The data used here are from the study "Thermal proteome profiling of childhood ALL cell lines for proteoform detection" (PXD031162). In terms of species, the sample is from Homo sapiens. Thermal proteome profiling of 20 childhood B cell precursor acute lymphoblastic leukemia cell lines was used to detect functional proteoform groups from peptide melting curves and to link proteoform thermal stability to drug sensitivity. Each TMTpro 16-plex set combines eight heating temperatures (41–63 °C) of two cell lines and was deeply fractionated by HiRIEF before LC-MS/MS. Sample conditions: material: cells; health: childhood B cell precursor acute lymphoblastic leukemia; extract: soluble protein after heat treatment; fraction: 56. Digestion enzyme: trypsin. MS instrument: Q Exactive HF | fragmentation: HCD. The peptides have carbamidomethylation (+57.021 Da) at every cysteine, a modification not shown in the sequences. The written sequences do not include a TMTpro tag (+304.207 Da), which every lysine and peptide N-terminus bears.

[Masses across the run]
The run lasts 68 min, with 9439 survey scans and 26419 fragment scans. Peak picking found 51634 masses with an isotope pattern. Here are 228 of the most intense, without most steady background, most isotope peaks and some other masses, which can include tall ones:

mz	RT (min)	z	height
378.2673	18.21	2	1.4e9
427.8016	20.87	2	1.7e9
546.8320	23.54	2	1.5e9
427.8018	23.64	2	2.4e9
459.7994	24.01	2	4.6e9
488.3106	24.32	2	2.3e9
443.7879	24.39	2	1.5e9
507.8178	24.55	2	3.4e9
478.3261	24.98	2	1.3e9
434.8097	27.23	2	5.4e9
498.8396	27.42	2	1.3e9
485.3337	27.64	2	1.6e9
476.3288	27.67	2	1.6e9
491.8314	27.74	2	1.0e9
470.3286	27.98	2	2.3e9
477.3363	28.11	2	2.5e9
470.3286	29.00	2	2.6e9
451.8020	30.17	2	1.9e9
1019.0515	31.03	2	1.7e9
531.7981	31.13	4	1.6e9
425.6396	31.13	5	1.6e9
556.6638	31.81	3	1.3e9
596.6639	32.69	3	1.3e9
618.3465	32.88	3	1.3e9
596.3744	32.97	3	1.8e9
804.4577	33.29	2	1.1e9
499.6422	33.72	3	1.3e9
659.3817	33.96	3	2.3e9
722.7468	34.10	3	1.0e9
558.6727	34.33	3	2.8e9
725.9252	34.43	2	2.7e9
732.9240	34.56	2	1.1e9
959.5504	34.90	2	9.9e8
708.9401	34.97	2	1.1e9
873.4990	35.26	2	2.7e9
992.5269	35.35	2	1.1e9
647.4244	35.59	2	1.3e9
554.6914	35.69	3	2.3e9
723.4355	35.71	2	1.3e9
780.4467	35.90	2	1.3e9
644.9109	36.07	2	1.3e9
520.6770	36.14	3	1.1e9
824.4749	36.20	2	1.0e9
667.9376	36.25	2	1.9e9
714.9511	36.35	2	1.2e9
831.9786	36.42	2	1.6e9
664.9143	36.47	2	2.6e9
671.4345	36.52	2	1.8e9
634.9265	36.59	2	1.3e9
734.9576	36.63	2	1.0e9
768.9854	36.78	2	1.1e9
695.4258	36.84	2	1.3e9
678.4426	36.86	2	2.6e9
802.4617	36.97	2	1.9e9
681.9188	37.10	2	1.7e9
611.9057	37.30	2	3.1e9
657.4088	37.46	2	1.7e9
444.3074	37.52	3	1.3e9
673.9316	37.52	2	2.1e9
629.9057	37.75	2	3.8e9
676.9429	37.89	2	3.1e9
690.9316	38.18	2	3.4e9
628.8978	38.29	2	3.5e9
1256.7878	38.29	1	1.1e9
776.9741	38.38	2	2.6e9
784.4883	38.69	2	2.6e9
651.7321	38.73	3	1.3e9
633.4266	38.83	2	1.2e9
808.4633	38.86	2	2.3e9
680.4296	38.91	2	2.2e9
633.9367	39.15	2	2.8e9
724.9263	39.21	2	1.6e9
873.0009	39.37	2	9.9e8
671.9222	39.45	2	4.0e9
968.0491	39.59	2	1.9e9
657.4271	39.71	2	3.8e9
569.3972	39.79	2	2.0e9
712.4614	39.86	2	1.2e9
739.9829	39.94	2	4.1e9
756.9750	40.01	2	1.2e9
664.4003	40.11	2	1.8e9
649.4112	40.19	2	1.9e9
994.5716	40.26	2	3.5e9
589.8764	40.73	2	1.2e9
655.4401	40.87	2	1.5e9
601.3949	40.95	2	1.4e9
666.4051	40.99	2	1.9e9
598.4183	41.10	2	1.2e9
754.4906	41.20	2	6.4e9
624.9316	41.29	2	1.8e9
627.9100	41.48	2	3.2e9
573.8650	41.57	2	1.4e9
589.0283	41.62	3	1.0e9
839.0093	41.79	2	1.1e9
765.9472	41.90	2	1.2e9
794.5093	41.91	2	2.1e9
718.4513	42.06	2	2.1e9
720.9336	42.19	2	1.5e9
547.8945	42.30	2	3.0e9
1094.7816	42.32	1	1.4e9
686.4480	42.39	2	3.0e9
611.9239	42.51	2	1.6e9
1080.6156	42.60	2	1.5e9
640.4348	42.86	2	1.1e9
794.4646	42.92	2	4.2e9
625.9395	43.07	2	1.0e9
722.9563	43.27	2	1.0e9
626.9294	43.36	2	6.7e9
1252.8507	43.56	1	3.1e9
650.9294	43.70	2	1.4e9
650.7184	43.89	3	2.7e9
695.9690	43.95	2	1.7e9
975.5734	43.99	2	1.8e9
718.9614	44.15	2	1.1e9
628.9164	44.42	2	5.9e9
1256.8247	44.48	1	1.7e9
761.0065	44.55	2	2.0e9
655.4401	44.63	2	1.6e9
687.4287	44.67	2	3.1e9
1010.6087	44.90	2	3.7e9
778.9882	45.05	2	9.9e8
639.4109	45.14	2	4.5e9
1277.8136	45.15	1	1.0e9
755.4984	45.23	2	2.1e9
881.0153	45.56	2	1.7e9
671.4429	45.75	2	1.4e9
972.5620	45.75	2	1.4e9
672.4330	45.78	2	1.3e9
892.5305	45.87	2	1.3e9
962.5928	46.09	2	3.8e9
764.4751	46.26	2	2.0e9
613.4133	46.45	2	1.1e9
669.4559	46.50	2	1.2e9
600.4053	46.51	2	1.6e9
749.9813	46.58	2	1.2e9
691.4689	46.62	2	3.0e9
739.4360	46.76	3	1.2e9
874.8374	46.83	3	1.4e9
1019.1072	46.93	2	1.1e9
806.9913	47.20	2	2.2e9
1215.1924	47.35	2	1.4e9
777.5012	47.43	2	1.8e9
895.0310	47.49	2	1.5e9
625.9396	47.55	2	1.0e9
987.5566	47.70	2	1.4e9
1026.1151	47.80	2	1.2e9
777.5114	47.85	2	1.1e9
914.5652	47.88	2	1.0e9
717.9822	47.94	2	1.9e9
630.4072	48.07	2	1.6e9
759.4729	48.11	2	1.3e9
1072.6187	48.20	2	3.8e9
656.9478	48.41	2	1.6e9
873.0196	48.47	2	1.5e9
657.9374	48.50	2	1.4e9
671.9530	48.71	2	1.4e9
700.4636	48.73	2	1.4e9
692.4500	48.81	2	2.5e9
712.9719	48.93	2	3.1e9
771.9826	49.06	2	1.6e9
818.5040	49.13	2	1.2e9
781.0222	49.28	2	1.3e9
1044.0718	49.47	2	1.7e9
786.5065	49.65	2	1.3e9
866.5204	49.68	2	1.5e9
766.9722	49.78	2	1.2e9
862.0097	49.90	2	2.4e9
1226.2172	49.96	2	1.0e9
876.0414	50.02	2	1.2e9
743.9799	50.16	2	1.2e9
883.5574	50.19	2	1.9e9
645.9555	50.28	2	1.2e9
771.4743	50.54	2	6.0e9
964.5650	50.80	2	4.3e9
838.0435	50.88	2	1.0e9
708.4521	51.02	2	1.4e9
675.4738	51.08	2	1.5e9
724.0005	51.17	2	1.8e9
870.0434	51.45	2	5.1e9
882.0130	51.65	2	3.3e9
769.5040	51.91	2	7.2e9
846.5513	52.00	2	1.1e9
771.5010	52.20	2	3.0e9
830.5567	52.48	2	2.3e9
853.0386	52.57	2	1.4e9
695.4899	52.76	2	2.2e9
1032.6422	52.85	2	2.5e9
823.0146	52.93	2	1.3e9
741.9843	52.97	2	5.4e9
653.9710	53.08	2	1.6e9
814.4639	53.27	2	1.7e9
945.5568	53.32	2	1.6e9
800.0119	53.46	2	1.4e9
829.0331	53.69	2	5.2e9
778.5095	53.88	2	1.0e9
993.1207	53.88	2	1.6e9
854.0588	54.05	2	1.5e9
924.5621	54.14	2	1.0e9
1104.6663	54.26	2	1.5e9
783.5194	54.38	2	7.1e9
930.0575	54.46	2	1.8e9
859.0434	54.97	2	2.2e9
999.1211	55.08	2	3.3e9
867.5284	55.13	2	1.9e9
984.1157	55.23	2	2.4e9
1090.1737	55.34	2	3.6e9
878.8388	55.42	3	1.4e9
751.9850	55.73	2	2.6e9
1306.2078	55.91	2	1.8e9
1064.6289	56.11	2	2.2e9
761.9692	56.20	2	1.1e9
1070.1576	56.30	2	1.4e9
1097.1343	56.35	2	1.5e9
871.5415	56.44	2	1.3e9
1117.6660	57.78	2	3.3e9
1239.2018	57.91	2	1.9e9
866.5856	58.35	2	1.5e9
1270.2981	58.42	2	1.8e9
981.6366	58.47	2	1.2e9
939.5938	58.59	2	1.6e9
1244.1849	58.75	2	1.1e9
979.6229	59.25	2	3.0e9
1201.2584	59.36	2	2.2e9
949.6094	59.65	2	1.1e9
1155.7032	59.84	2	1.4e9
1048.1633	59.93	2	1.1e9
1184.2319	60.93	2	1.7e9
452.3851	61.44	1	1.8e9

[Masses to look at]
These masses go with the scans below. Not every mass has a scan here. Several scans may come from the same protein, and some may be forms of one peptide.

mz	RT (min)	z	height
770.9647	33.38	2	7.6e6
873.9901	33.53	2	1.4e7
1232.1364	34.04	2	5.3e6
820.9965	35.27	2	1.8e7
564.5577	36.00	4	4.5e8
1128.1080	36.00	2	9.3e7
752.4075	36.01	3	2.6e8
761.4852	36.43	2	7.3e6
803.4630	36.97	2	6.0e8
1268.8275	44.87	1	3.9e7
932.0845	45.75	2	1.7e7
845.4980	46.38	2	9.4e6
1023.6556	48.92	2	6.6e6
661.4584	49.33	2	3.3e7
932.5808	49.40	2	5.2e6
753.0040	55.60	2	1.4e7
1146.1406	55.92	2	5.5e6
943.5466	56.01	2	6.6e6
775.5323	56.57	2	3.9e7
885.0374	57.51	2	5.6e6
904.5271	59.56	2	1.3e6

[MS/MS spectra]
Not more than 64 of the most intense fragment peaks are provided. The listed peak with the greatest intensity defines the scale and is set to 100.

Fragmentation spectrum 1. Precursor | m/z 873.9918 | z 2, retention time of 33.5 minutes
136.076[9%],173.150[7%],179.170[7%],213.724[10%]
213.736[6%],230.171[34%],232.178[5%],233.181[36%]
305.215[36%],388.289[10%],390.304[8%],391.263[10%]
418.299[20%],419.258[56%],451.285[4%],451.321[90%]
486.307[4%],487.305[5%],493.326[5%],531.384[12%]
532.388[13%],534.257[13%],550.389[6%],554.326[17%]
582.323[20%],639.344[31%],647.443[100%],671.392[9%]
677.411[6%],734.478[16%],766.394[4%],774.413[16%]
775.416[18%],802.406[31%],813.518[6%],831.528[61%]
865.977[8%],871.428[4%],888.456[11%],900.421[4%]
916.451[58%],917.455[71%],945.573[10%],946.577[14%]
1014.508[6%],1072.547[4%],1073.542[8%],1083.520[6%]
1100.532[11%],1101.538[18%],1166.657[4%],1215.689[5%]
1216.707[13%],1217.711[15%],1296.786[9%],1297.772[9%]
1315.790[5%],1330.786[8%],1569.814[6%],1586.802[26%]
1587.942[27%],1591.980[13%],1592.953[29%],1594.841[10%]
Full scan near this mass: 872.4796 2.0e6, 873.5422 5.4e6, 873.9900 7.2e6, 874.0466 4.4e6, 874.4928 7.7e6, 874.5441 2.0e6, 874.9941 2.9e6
Proposed sequence: NYGYNPSPVK (99%)
From: Histone-lysine N-methyltransferase SETDB1 (SETDB1, Q15047)
Annotated peaks: 451.321 y1, 550.389 y2, 647.443 y3, 734.478 y4, 831.528 y5, 945.573 y6, 419.258 b1, 582.323 b2, 639.344 b3, 802.406 b4, 916.451 b5, 1100.532 b7, 813.518 y5-H2O, 391.263 a1, 554.326 a2, 774.413 a4, 888.456 a5, 1072.547 a7, 136.076 Y immonium, 305.215 tag ion

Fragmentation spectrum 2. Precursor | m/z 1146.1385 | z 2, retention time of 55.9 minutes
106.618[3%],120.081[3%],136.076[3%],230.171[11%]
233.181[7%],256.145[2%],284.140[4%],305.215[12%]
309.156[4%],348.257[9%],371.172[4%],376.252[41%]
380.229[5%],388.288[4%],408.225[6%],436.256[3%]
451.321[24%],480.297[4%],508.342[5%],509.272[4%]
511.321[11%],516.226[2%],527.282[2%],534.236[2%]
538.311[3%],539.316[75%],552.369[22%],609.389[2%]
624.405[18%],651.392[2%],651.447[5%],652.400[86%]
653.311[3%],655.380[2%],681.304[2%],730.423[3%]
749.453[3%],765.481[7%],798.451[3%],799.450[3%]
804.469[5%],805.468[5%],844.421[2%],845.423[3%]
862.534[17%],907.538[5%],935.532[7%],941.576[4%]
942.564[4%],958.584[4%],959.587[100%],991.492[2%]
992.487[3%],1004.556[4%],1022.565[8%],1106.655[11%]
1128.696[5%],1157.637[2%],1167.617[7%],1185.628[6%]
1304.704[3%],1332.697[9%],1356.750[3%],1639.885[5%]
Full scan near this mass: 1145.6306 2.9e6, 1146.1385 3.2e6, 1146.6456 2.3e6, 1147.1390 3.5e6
Proposed sequence: AYLPWSYFPPNVTK (99%)
From: UPF0462 protein C4orf33 (C4orf33, Q8N1A6)
Annotated peaks: 451.321 y1, 552.369 y2, 765.481 y4, 862.534 y5, 959.587 y6, 1106.655 y7, 1356.750 y9, 1639.885 y11, 376.252 b1, 539.316 b2, 652.400 b3, 749.453 b4, 935.532 b5, 1022.565 b6, 1185.628 b7, 1332.697 b8, 941.576 y6-H2O, 942.564 y6-NH3, 1004.556 b6-H2O, 1167.617 b7-H2O, 348.257 a1, 511.321 a2, 624.405 a3, 907.538 a5, 1157.637 a7, 1304.704 a8, 256.145 internal PW-CO, 284.140 internal PW, 309.156 internal PPN, 371.172 internal PWS, 408.225 internal PPNV, 509.272 internal PPNVT, 534.236 internal PWSY, 681.304 internal PWSYF, 120.081 F immonium, 136.076 Y immonium, 305.215 tag ion

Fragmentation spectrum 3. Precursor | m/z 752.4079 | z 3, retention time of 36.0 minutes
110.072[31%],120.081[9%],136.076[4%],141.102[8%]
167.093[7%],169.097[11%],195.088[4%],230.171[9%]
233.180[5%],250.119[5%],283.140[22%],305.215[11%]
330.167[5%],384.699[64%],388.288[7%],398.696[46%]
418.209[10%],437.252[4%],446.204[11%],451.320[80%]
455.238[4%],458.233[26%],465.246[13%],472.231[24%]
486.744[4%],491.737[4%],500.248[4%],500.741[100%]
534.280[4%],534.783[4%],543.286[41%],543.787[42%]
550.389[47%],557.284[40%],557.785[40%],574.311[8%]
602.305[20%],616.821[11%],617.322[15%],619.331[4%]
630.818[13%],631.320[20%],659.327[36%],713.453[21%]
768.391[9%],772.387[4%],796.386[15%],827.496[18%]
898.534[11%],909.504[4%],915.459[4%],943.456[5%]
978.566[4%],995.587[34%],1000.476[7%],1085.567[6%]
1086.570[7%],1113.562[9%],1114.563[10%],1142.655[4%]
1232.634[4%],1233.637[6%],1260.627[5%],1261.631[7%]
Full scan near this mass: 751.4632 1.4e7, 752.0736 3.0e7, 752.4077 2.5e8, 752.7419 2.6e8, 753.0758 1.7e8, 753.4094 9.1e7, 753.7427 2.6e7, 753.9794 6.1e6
Proposed sequence: CHGHFGLFPANYVK (99%)
From: Hematopoietic lineage cell-specific protein (HCLS1, P14317)
Annotated peaks: 451.320 y1, 550.389 y2, 713.453 y3, 827.496 y4, 898.534 y5, 995.587 y6, 1142.655 y7, 465.246 b1, 602.305 b2, 659.327 b3, 330.167 b3^2+, 796.386 b4, 398.696 b4^2+, 943.456 b5, 472.231 b5^2+, 1000.476 b6, 500.741 b6^2+, 1113.562 b7, 557.284 b7^2+, 1260.627 b8, 630.818 b8^2+, 978.566 y6-NH3, 491.737 b6-H2O^2+, 437.252 a1, 574.311 a2, 768.391 a4, 915.459 a5, 1085.567 a7, 1232.634 a8, 141.102 internal PA-CO, 167.093 internal HG-CO, 169.097 internal PA, 195.088 internal HG, 283.140 internal PAN, 446.204 internal PANY, 455.238 internal HFGL, 110.072 H immonium, 120.081 F immonium, 136.076 Y immonium, 305.215 tag ion, 557.785 b7^2+ isotope, 1086.570 a7 isotope, 1114.563 b7 isotope, 1233.637 a8 isotope, 1261.631 b8 isotope

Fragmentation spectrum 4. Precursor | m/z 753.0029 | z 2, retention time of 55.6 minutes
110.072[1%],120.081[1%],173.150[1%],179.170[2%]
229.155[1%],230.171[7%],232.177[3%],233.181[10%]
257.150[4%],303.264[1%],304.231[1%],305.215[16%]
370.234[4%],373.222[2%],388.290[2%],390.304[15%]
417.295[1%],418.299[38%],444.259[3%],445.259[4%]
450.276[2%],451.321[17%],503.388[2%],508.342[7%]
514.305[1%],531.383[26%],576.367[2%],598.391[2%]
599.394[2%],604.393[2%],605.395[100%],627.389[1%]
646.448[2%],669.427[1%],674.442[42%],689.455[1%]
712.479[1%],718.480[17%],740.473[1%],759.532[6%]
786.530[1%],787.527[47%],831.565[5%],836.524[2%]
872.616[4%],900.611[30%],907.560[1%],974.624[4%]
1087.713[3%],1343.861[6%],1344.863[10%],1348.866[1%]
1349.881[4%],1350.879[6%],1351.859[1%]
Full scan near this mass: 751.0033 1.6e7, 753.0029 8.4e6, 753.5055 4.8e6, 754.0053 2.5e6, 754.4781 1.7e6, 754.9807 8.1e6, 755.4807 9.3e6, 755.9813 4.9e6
Proposed sequence: LLE[Methyl]LLPGK (90%)
From: Cleavage and polyadenylation specificity factor subunit 7 (CPSF7, Q8N684)
Annotated peaks: 451.321 y1, 508.342 y2, 605.395 y3, 718.480 y4, 831.565 y5, 974.624 y6, 1087.713 y7, 418.299 b1, 531.383 b2, 674.442 b3, 787.527 b4, 900.611 b5, 390.304 a1, 503.388 a2, 646.448 a3, 759.532 a4, 872.616 a5, 229.155 internal LE[Methyl]-CO, 257.150 internal LE[Methyl], 370.234 internal LE[Methyl]L, 305.215 tag ion

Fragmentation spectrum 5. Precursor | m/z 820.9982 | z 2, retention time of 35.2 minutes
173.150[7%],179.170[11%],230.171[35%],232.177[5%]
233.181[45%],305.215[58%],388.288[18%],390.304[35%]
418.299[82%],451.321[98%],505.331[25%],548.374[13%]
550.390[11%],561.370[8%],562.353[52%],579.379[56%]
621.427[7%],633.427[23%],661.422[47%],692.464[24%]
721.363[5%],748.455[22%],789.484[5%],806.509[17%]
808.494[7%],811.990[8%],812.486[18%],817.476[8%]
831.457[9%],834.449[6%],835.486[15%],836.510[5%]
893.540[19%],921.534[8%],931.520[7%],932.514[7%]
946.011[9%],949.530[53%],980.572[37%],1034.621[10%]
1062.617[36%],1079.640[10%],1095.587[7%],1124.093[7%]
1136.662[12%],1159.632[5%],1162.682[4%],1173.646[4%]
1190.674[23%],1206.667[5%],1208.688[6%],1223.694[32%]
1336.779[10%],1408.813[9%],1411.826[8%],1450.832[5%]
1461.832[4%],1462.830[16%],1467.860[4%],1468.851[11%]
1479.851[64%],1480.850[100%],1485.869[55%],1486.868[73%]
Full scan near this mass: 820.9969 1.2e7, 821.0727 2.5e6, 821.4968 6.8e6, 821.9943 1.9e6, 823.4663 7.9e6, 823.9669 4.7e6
Proposed sequence: LSGVSSNIQK (99%)
From: Rho GTPase-activating protein 30 (ARHGAP30, Q7Z6I6)
Annotated peaks: 451.321 y1, 579.379 y2, 692.464 y3, 806.509 y4, 893.540 y5, 980.572 y6, 1079.640 y7, 1136.662 y8, 1223.694 y9, 418.299 b1, 505.331 b2, 562.353 b3, 661.422 b4, 748.455 b5, 835.486 b6, 949.530 b7, 1062.617 b8, 1190.674 b9, 561.370 y2-H2O, 789.484 y4-NH3, 1206.667 y9-NH3, 817.476 b6-H2O, 931.520 b7-H2O, 1173.646 b9-NH3, 390.304 a1, 633.427 a4, 921.534 a7, 1034.621 a8, 1162.682 a9, 811.990 parent-H2O^2+, 812.486 parent-NH3^2+, 305.215 tag ion

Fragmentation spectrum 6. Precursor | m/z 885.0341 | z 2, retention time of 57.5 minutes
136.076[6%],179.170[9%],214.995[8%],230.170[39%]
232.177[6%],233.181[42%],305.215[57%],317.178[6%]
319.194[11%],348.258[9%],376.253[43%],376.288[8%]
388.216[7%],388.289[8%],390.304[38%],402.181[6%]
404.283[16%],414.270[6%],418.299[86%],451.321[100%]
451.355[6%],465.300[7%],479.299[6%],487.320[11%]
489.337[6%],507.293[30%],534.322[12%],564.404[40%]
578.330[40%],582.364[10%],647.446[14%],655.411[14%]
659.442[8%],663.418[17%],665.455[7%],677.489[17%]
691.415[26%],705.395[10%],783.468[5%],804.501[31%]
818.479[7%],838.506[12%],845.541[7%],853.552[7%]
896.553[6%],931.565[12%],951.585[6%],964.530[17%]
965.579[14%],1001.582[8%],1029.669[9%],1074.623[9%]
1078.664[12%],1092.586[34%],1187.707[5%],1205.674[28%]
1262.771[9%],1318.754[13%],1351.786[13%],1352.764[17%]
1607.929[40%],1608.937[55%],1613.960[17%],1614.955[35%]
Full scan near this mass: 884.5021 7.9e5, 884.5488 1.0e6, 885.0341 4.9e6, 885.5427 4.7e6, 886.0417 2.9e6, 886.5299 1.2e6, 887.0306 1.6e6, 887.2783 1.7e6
Proposed sequence: LCILCQILK (90%)
From: Spatacsin (SPG11, Q96JI7)
Annotated peaks: 451.321 y1, 564.404 y2, 677.489 y3, 965.579 y5, 1078.664 y6, 1351.786 y8, 418.299 b1, 578.330 b2, 691.415 b3, 804.501 b4, 964.530 b5, 1092.586 b6, 1205.674 b7, 1318.754 b8, 390.304 a1, 663.418 a3, 402.181 internal LCQ, 305.215 tag ion

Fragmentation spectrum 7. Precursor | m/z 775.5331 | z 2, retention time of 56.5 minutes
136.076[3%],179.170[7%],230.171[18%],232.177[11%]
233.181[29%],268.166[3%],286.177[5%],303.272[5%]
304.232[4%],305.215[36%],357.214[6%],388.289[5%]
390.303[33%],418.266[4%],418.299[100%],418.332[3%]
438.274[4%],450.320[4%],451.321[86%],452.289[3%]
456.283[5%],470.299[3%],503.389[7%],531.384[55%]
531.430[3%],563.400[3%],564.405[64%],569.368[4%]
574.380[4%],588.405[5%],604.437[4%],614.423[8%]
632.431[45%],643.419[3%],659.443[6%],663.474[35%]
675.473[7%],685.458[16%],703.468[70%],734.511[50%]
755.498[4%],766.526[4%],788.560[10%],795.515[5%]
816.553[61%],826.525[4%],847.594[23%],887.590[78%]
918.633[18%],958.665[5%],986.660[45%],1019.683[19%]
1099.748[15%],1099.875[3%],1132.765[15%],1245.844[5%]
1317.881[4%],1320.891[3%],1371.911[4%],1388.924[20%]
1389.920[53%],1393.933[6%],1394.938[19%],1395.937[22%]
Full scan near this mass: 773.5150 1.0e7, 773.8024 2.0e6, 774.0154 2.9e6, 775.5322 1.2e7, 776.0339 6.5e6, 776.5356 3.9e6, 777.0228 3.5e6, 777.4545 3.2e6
Proposed sequence: LLTAIAVIK (99%)
From: Cleavage and polyadenylation specificity factor subunit 7 (CPSF7, Q8N684)
Annotated peaks: 451.321 y1, 564.405 y2, 663.474 y3, 734.511 y4, 847.594 y5, 918.633 y6, 1019.683 y7, 1132.765 y8, 418.299 b1, 531.384 b2, 632.431 b3, 703.468 b4, 816.553 b5, 887.590 b6, 986.660 b7, 1099.748 b8, 614.423 b3-H2O, 685.458 b4-H2O, 390.303 a1, 503.389 a2, 604.437 a3, 675.473 a4, 788.560 a5, 958.665 a7, 766.526 parent-H2O^2+, 268.166 internal LTA-H2O, 286.177 internal LTA, 357.214 internal TAIA, 305.215 tag ion

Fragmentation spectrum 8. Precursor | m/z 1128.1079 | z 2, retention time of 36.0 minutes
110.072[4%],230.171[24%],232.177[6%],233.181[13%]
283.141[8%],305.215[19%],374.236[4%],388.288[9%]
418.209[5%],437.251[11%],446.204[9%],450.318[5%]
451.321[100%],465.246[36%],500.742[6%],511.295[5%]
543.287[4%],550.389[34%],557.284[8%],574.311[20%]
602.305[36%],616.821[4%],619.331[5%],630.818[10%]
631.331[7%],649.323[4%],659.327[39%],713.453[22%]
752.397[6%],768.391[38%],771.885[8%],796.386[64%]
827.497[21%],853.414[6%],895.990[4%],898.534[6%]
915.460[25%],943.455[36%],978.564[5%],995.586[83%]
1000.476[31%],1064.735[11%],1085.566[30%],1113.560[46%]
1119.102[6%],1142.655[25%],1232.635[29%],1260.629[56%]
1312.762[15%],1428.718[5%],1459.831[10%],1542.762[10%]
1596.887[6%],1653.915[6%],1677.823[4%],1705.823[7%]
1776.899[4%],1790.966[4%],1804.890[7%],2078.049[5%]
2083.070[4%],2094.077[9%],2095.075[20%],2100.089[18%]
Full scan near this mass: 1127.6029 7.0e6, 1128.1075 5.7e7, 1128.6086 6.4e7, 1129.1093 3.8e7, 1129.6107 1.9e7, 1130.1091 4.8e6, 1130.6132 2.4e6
Same neutral mass as scan 3, in a different charge state and at about the same time. Shared peaks include scan 3's b8^2+, y1, y2, y3, y4, y5, y6 and y7.
Proposed sequence: CHGHFGLFPANYVK (99%)
From: Hematopoietic lineage cell-specific protein (HCLS1, P14317)
Annotated peaks: 451.321 y1, 550.389 y2, 713.453 y3, 827.497 y4, 898.534 y5, 995.586 y6, 1142.655 y7, 1312.762 y9, 1459.831 y10, 1596.887 y11, 1653.915 y12, 1790.966 y13, 895.990 y13^2+, 465.246 b1, 602.305 b2, 659.327 b3, 796.386 b4, 943.455 b5, 1000.476 b6, 1113.560 b7, 557.284 b7^2+, 1260.629 b8, 630.818 b8^2+, 1428.718 b10, 1542.762 b11, 771.885 b11^2+, 1705.823 b12, 853.414 b12^2+, 1804.890 b13, 978.564 y6-NH3, 437.251 a1, 574.311 a2, 631.331 a3, 768.391 a4, 915.460 a5, 1085.566 a7, 1232.635 a8, 1677.823 a12, 1776.899 a13, 1119.102 parent-H2O^2+, 283.141 internal PAN, 446.204 internal PANY, 110.072 H immonium, 305.215 tag ion

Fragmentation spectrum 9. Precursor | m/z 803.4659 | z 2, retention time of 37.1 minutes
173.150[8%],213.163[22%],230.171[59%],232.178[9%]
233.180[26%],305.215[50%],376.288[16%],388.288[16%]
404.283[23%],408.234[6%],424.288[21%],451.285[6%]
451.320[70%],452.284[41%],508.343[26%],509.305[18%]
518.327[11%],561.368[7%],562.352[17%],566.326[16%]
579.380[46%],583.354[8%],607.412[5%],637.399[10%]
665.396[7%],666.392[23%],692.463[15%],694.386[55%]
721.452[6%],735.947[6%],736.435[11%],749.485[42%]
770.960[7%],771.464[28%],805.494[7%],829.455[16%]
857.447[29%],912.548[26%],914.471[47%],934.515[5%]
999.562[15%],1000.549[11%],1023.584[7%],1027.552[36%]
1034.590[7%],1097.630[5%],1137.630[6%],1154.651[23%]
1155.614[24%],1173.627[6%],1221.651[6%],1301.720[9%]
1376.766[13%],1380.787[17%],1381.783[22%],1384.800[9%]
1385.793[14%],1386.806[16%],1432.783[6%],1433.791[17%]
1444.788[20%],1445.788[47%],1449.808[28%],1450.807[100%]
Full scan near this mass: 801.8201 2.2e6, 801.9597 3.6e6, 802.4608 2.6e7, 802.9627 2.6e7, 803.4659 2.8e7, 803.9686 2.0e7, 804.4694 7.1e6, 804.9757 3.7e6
Proposed sequence: FGGQYGIQK (99%)
From: Hematopoietic lineage cell-specific protein (HCLS1, P14317)
Annotated peaks: 451.320 y1, 579.380 y2, 692.463 y3, 749.485 y4, 912.548 y5, 1097.630 y7, 1154.651 y8, 452.284 b1, 509.305 b2, 566.326 b3, 694.386 b4, 857.447 b5, 914.471 b6, 1027.552 b7, 1155.614 b8, 561.368 y2-H2O, 562.352 y2-NH3, 1023.584 y6-NH3, 1137.630 y8-NH3, 424.288 a1, 666.392 a4, 829.455 a5, 999.562 a7, 305.215 tag ion

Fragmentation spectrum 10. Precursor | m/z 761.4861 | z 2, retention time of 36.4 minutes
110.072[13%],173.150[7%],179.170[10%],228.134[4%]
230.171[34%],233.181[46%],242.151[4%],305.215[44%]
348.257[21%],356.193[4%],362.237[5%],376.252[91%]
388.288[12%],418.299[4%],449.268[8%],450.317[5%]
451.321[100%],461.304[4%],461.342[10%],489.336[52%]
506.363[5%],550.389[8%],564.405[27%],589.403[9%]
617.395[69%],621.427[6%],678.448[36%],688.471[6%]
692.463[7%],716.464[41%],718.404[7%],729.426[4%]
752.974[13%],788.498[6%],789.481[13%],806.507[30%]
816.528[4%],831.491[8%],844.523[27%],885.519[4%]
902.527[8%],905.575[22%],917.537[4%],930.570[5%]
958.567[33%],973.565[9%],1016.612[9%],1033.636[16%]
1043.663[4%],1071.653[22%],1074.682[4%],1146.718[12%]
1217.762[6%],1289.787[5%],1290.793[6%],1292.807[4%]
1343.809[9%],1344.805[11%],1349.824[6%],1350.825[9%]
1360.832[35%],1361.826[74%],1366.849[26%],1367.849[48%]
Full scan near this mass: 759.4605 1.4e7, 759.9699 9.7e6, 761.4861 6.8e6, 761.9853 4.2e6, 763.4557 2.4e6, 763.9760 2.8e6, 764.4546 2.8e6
Proposed sequence: ALQVQGGLK (75%)
Annotated peaks: 451.321 y1, 564.405 y2, 621.427 y3, 678.448 y4, 806.507 y5, 905.575 y6, 1033.636 y7, 1146.718 y8, 376.252 b1, 489.336 b2, 617.395 b3, 716.464 b4, 844.523 b5, 958.567 b7, 1071.653 b8, 789.481 y5-NH3, 1016.612 y7-NH3, 348.257 a1, 461.342 a2, 589.403 a3, 688.471 a4, 816.528 a5, 930.570 a7, 752.974 parent-NH3^2+, 228.134 internal QV, 242.151 internal LQ, 356.193 internal QVQ, 305.215 tag ion

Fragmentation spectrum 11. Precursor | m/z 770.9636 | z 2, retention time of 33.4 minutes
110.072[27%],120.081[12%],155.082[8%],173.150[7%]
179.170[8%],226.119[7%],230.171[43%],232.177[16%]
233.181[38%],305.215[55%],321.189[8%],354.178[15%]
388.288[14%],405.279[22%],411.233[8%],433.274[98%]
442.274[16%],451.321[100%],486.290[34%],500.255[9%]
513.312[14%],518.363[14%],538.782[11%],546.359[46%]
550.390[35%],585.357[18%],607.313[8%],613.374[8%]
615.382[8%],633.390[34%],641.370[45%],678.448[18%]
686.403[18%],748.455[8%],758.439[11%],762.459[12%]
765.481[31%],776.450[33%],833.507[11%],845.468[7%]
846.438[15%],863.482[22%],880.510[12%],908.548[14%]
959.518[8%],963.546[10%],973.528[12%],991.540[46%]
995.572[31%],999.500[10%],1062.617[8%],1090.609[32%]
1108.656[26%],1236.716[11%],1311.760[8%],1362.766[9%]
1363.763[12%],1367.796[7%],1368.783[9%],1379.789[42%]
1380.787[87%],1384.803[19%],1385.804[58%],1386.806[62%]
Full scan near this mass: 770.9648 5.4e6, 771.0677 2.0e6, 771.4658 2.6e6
Proposed sequence: QLSE[Methyl]SQVK (90%)
From: Serine/threonine-protein phosphatase 2A catalytic subunit alpha isoform (PPP2CA, P67775)
Annotated peaks: 451.321 y1, 550.390 y2, 678.448 y3, 765.481 y4, 908.548 y5, 995.572 y6, 1108.656 y7, 433.274 b1, 546.359 b2, 633.390 b3, 776.450 b4, 863.482 b5, 991.540 b6, 1090.609 b7, 748.455 y4-NH3, 615.382 b3-H2O, 758.439 b4-H2O, 845.468 b5-H2O, 973.528 b6-H2O, 405.279 a1, 518.363 a2, 963.546 a6, 1062.617 a7, 762.459 parent-NH3^2+, 305.215 tag ion

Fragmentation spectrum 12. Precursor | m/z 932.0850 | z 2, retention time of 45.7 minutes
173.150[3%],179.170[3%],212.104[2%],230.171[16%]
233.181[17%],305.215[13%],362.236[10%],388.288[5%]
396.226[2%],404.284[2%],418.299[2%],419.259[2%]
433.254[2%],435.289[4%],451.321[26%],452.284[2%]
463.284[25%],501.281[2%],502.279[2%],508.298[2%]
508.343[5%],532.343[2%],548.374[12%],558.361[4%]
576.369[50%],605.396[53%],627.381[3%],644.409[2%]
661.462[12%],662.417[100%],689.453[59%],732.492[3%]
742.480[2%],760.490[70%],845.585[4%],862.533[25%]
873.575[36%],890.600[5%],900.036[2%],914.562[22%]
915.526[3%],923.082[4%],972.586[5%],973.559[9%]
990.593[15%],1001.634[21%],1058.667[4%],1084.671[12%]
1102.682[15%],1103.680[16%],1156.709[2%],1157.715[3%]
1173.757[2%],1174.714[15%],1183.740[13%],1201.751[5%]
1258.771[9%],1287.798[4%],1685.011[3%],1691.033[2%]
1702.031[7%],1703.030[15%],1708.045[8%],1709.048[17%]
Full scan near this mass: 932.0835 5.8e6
Proposed sequence: GTLIAIQTVGPGK (99%)
From: Histone-lysine N-methyltransferase SETDB1 (SETDB1, Q15047)
Annotated peaks: 451.321 y1, 508.343 y2, 605.396 y3, 662.417 y4, 862.533 y6, 990.593 y7, 1103.680 y8, 1174.714 y9, 1287.798 y10, 644.409 y10^2+, 362.236 b1, 463.284 b2, 576.369 b3, 689.453 b4, 760.490 b5, 873.575 b6, 1001.634 b7, 1102.682 b8, 1201.751 b9, 1258.771 b10, 972.586 y7-H2O, 973.559 y7-NH3, 1156.709 y9-H2O, 558.361 b3-H2O, 742.480 b5-H2O, 1084.671 b8-H2O, 1183.740 b9-H2O, 435.289 a2, 548.374 a3, 661.462 a4, 732.492 a5, 845.585 a6, 1173.757 a9, 923.082 parent-H2O^2+, 212.104 internal GPG, 305.215 tag ion

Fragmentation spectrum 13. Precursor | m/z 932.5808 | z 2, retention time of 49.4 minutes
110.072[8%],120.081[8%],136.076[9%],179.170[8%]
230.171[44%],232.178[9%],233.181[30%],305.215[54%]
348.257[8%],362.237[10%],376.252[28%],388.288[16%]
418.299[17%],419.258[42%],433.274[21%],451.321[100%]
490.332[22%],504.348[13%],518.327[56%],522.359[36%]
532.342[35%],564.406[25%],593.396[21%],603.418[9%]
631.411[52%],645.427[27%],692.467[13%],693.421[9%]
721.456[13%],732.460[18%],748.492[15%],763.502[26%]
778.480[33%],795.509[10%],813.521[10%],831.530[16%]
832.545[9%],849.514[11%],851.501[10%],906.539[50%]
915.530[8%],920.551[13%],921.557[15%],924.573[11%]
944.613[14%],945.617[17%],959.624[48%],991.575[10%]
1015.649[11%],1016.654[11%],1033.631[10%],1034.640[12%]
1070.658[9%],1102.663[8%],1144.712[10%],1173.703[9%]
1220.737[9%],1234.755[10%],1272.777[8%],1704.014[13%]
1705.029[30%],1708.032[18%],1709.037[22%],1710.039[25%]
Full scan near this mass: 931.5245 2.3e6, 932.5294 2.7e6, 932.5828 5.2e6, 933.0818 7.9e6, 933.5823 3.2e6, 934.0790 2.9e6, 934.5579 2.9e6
Proposed sequence: AGVISVLAQQAAK (99%)
From: Ragulator complex protein LAMTOR5 (LAMTOR5, O43504)
Annotated peaks: 451.321 y1, 522.359 y2, 593.396 y3, 721.456 y4, 849.514 y5, 920.551 y6, 1033.631 y7, 376.252 b1, 433.274 b2, 532.342 b3, 645.427 b4, 732.460 b5, 831.530 b6, 944.613 b7, 1015.649 b8, 813.521 b6-H2O, 348.257 a1, 504.348 a3, 305.215 tag ion, 921.557 y6 isotope, 945.617 b7 isotope, 1016.654 b8 isotope, 1034.640 y7 isotope

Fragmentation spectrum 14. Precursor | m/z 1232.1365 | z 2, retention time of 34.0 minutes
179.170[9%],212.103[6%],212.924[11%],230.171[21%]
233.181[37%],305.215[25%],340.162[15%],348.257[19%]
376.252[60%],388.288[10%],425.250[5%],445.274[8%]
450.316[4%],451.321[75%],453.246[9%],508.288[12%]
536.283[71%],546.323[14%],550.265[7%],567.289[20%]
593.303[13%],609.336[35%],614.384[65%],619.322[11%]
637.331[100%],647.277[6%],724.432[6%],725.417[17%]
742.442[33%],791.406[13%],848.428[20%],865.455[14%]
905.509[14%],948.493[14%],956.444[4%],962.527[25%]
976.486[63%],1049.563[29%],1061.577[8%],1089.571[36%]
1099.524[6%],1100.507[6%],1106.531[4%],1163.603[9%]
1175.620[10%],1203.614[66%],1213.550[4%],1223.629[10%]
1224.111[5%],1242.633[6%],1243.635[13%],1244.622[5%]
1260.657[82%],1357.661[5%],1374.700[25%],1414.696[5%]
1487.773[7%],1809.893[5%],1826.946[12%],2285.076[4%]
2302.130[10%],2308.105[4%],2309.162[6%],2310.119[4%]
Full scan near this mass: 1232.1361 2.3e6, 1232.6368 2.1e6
Proposed sequence: ACTPGGQINPNSGYQYK (99%)
From: Histone-lysine N-methyltransferase SETDB1 (SETDB1, Q15047)
Annotated peaks: 451.321 y1, 614.384 y2, 742.442 y3, 905.509 y4, 962.527 y5, 1049.563 y6, 1163.603 y7, 1260.657 y8, 1374.700 y9, 1487.773 y10, 1826.946 y14, 376.252 b1, 536.283 b2, 637.331 b3, 791.406 b5, 848.428 b6, 976.486 b7, 1089.571 b8, 1203.614 b9, 724.432 y3-H2O, 725.417 y3-NH3, 1243.635 y8-NH3, 619.322 b3-H2O, 348.257 a1, 508.288 a2, 609.336 a3, 948.493 a7, 1061.577 a8, 1175.620 a9, 1223.629 parent-NH3^2+, 212.103 internal NP, 340.162 internal PGGQ, 453.246 internal QINP, 567.289 internal PGGQIN, 647.277 internal PNSGYQ, 305.215 tag ion

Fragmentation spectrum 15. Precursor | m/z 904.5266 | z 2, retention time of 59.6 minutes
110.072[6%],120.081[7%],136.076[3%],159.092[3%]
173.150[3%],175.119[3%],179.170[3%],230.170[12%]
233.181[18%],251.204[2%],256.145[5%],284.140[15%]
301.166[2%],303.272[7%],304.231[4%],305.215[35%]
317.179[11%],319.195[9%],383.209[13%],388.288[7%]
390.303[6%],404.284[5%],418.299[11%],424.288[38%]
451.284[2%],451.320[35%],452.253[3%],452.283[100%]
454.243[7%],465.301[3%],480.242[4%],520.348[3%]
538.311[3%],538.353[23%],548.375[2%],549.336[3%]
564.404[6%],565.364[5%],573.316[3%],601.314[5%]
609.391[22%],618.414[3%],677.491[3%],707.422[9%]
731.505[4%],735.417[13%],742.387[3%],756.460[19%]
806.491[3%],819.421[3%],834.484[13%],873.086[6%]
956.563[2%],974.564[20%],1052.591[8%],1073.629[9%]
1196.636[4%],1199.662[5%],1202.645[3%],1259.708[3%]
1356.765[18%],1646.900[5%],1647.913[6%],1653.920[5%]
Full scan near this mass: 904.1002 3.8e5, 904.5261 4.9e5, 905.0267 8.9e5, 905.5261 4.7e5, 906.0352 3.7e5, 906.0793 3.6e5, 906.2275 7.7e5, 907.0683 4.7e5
Proposed sequence: FPWVAFFASK (99%)
From: Histone-lysine N-methyltransferase SETDB1 (SETDB1, Q15047)
Annotated peaks: 451.320 y1, 538.353 y2, 609.391 y3, 756.460 y4, 974.564 y6, 1073.629 y7, 1259.708 y8, 1356.765 y9, 452.283 b1, 549.336 b2, 735.417 b3, 834.484 b4, 1052.591 b6, 1199.662 b7, 956.563 y6-H2O, 424.288 a1, 707.422 a3, 806.491 a4, 256.145 internal PW-CO, 284.140 internal PW, 383.209 internal PWV, 454.243 internal PWVA, 601.314 internal PWVAF, 120.081 F immonium, 159.092 W immonium, 305.215 tag ion

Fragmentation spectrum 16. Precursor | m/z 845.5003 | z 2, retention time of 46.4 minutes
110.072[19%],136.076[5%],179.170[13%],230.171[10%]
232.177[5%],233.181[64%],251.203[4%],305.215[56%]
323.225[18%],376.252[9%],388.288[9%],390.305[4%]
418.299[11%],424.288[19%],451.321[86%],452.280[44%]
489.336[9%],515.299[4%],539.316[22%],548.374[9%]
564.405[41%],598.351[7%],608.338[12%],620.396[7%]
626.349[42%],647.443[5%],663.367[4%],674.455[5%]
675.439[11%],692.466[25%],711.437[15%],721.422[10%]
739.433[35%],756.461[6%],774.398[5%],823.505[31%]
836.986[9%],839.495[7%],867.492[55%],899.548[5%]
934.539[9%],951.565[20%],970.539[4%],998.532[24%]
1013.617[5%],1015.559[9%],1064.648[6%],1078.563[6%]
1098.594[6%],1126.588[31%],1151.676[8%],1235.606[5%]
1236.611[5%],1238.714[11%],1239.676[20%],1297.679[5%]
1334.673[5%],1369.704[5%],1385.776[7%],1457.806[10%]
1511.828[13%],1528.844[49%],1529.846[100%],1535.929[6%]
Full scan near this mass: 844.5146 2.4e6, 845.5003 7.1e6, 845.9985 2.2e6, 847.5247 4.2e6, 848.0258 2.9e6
Proposed sequence: FSSIQMQLK (99%)
From: Pre-B-cell leukemia transcription factor 1 (PBX1, P40424) (or a close relative)
Annotated peaks: 451.321 y1, 564.405 y2, 692.466 y3, 823.505 y4, 951.565 y5, 1064.648 y6, 1151.676 y7, 1238.714 y8, 452.280 b1, 539.316 b2, 626.349 b3, 739.433 b4, 867.492 b5, 998.532 b6, 1126.588 b7, 1239.676 b8, 674.455 y3-H2O, 675.439 y3-NH3, 934.539 y5-NH3, 608.338 b3-H2O, 721.422 b4-H2O, 424.288 a1, 598.351 a3, 711.437 a4, 839.495 a5, 970.539 a6, 1098.594 a7, 836.986 parent-NH3^2+, 305.215 tag ion

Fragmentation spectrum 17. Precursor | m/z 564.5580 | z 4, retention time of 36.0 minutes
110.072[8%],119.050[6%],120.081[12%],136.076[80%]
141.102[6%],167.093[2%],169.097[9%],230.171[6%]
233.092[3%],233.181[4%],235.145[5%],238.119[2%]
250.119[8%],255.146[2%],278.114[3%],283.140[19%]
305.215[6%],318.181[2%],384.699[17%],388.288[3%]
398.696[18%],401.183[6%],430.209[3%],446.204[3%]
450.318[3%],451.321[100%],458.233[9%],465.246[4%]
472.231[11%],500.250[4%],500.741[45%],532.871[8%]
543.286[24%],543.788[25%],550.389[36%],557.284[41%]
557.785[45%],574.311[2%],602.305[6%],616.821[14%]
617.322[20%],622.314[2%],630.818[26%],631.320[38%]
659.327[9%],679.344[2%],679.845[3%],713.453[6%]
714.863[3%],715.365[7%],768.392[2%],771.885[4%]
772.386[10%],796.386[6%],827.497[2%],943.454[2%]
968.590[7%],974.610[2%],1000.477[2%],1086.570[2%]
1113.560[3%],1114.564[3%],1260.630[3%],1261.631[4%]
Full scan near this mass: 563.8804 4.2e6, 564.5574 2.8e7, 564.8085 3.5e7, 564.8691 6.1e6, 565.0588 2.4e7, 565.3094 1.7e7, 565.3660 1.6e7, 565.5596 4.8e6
Same neutral mass as scan 3, at another charge and at about the same time. The peaks in common include scan 3's b7, b7^2+, b8, b8^2+, y1, y2, y3 and y4.
Proposed sequence: CHGHFGLFPANYVK (99%)
From: Hematopoietic lineage cell-specific protein (HCLS1, P14317)
Annotated peaks: 451.321 y1, 550.389 y2, 713.453 y3, 827.497 y4, 465.246 b1, 602.305 b2, 659.327 b3, 796.386 b4, 398.696 b4^2+, 943.454 b5, 472.231 b5^2+, 1000.477 b6, 500.741 b6^2+, 1113.560 b7, 557.284 b7^2+, 1260.630 b8, 630.818 b8^2+, 679.344 b9^2+, 714.863 b10^2+, 771.885 b11^2+, 574.311 a2, 768.392 a4, 141.102 internal PA-CO, 169.097 internal PA, 250.119 internal NY-CO, 278.114 internal NY, 283.140 internal PAN, 318.181 internal FGL, 430.209 internal FPAN, 446.204 internal PANY, 110.072 H immonium, 120.081 F immonium, 136.076 Y immonium, 305.215 tag ion, 557.785 b7^2+ isotope, 631.320 b8^2+ isotope, 679.845 b9^2+ isotope, 1114.564 b7 isotope, 1261.631 b8 isotope

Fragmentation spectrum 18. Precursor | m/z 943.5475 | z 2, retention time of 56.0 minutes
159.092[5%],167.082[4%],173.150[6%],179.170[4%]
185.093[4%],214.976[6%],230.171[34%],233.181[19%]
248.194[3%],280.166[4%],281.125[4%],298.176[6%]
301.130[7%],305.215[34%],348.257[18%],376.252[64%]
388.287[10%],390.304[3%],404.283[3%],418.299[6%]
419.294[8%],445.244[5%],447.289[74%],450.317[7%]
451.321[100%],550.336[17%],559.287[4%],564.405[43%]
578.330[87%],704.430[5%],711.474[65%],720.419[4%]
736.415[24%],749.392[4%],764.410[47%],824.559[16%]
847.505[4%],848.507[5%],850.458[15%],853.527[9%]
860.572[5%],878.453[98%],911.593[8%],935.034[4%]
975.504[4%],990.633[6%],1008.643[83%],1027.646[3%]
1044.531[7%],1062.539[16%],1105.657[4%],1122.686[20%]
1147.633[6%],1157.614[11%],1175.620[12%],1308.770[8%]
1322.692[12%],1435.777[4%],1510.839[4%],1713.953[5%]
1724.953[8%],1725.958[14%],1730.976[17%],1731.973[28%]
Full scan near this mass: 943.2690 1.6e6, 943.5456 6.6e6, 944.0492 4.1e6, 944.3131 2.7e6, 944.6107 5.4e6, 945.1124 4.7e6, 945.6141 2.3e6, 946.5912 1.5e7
Proposed sequence: AAMWNPSIFLK (99%)
From: tRNA-dihydrouridine(20) synthase [NAD(P)+]-like (DUS2, Q9NX74)
Annotated peaks: 451.321 y1, 564.405 y2, 711.474 y3, 824.559 y4, 911.593 y5, 1008.643 y6, 1122.686 y7, 1308.770 y8, 1510.839 y10, 376.252 b1, 447.289 b2, 578.330 b3, 764.410 b4, 878.453 b5, 975.504 b6, 1062.539 b7, 1175.620 b8, 1322.692 b9, 1435.777 b10, 990.633 y6-H2O, 1105.657 y7-NH3, 1044.531 b7-H2O, 1157.614 b8-H2O, 348.257 a1, 419.294 a2, 550.336 a3, 736.415 a4, 850.458 a5, 1147.633 a8, 935.034 parent-NH3^2+, 167.082 internal PS-H2O, 185.093 internal PS, 280.166 internal PSI-H2O, 298.176 internal PSI, 301.130 internal WN, 445.244 internal PSIF, 159.092 W immonium, 305.215 tag ion

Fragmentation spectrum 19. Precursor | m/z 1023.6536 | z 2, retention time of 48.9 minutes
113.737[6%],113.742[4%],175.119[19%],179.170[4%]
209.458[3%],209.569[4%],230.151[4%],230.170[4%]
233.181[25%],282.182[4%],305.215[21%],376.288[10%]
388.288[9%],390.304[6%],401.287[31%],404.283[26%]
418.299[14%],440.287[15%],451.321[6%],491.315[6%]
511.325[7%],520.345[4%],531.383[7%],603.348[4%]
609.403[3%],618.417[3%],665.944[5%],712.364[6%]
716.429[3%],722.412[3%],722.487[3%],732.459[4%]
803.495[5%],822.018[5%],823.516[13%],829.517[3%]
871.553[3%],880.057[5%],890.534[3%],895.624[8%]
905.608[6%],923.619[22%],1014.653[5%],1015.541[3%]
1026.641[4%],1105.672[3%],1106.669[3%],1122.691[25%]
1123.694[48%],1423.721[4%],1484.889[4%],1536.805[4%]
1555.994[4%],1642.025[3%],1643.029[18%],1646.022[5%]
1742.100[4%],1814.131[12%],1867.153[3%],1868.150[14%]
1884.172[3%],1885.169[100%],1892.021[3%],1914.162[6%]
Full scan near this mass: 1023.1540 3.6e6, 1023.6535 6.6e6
Proposed sequence: VSKPPVIISDLIR isolated at M+1 (99%)
From: Nitric oxide synthase 1 (NOS1, P29475)
Annotated peaks: 175.119 y1, 401.287 y3, 603.348 y5, 716.429 y6, 829.517 y7, 1122.691 y10, 1642.025 y12, 404.283 b1, 491.315 b2, 923.619 b3, 1105.672 y10-NH3, 905.608 b3-H2O, 376.288 a1, 895.624 a3, 305.215 tag ion, 1106.669 y10-NH3 isotope, 1123.694 y10 isotope, 1643.029 y12 isotope

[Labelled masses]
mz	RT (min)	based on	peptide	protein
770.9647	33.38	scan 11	QLSE[Methyl]SQVK	PPP2CA
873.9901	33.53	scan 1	NYGYNPSPVK	SETDB1
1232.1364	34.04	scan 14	ACTPGGQINPNSGYQYK	SETDB1
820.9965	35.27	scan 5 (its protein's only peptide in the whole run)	LSGVSSNIQK	ARHGAP30 (rests on one peptide)
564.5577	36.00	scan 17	CHGHFGLFPANYVK	HCLS1
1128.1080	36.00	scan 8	CHGHFGLFPANYVK	HCLS1
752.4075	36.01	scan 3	CHGHFGLFPANYVK	HCLS1
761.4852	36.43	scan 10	ALQVQGGLK (uncertain)	-
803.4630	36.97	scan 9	FGGQYGIQK	HCLS1
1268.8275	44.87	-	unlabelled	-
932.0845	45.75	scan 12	GTLIAIQTVGPGK	SETDB1
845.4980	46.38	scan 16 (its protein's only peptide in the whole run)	FSSIQMQLK	PBX1 (or a close relative) (rests on one peptide)
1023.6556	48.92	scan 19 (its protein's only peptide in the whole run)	VSKPPVIISDLIR isolated at M+1	NOS1 (rests on one peptide)
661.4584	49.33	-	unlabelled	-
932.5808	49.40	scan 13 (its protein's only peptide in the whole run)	AGVISVLAQQAAK	LAMTOR5 (rests on one peptide)
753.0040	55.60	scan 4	LLE[Methyl]LLPGK	CPSF7
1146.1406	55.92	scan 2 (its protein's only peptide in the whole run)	AYLPWSYFPPNVTK	C4orf33 (rests on one peptide)
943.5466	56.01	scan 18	AAMWNPSIFLK	DUS2
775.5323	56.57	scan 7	LLTAIAVIK	CPSF7
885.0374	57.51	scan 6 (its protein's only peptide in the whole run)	LCILCQILK	SPG11 (rests on one peptide)
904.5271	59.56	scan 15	FPWVAFFASK	SETDB1

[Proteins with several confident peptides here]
- Scans 1, 12, 14 and 15: 4 peptides of Histone-lysine N-methyltransferase SETDB1 (SETDB1, Q15047). These scans cover residues 216-228, 752-768, 1060-1069 and 1244-1253 of its 1291 residues.
- Scans 3, 8, 9 and 17: 2 peptides of Hematopoietic lineage cell-specific protein (HCLS1, P14317). These scans cover residues 194-202 and 470-483 of its 486 residues.
- Scans 4 and 7: 2 peptides of Cleavage and polyadenylation specificity factor subunit 7 (CPSF7, Q8N684). These scans cover residues 141-148 and 371-379 of its 471 residues.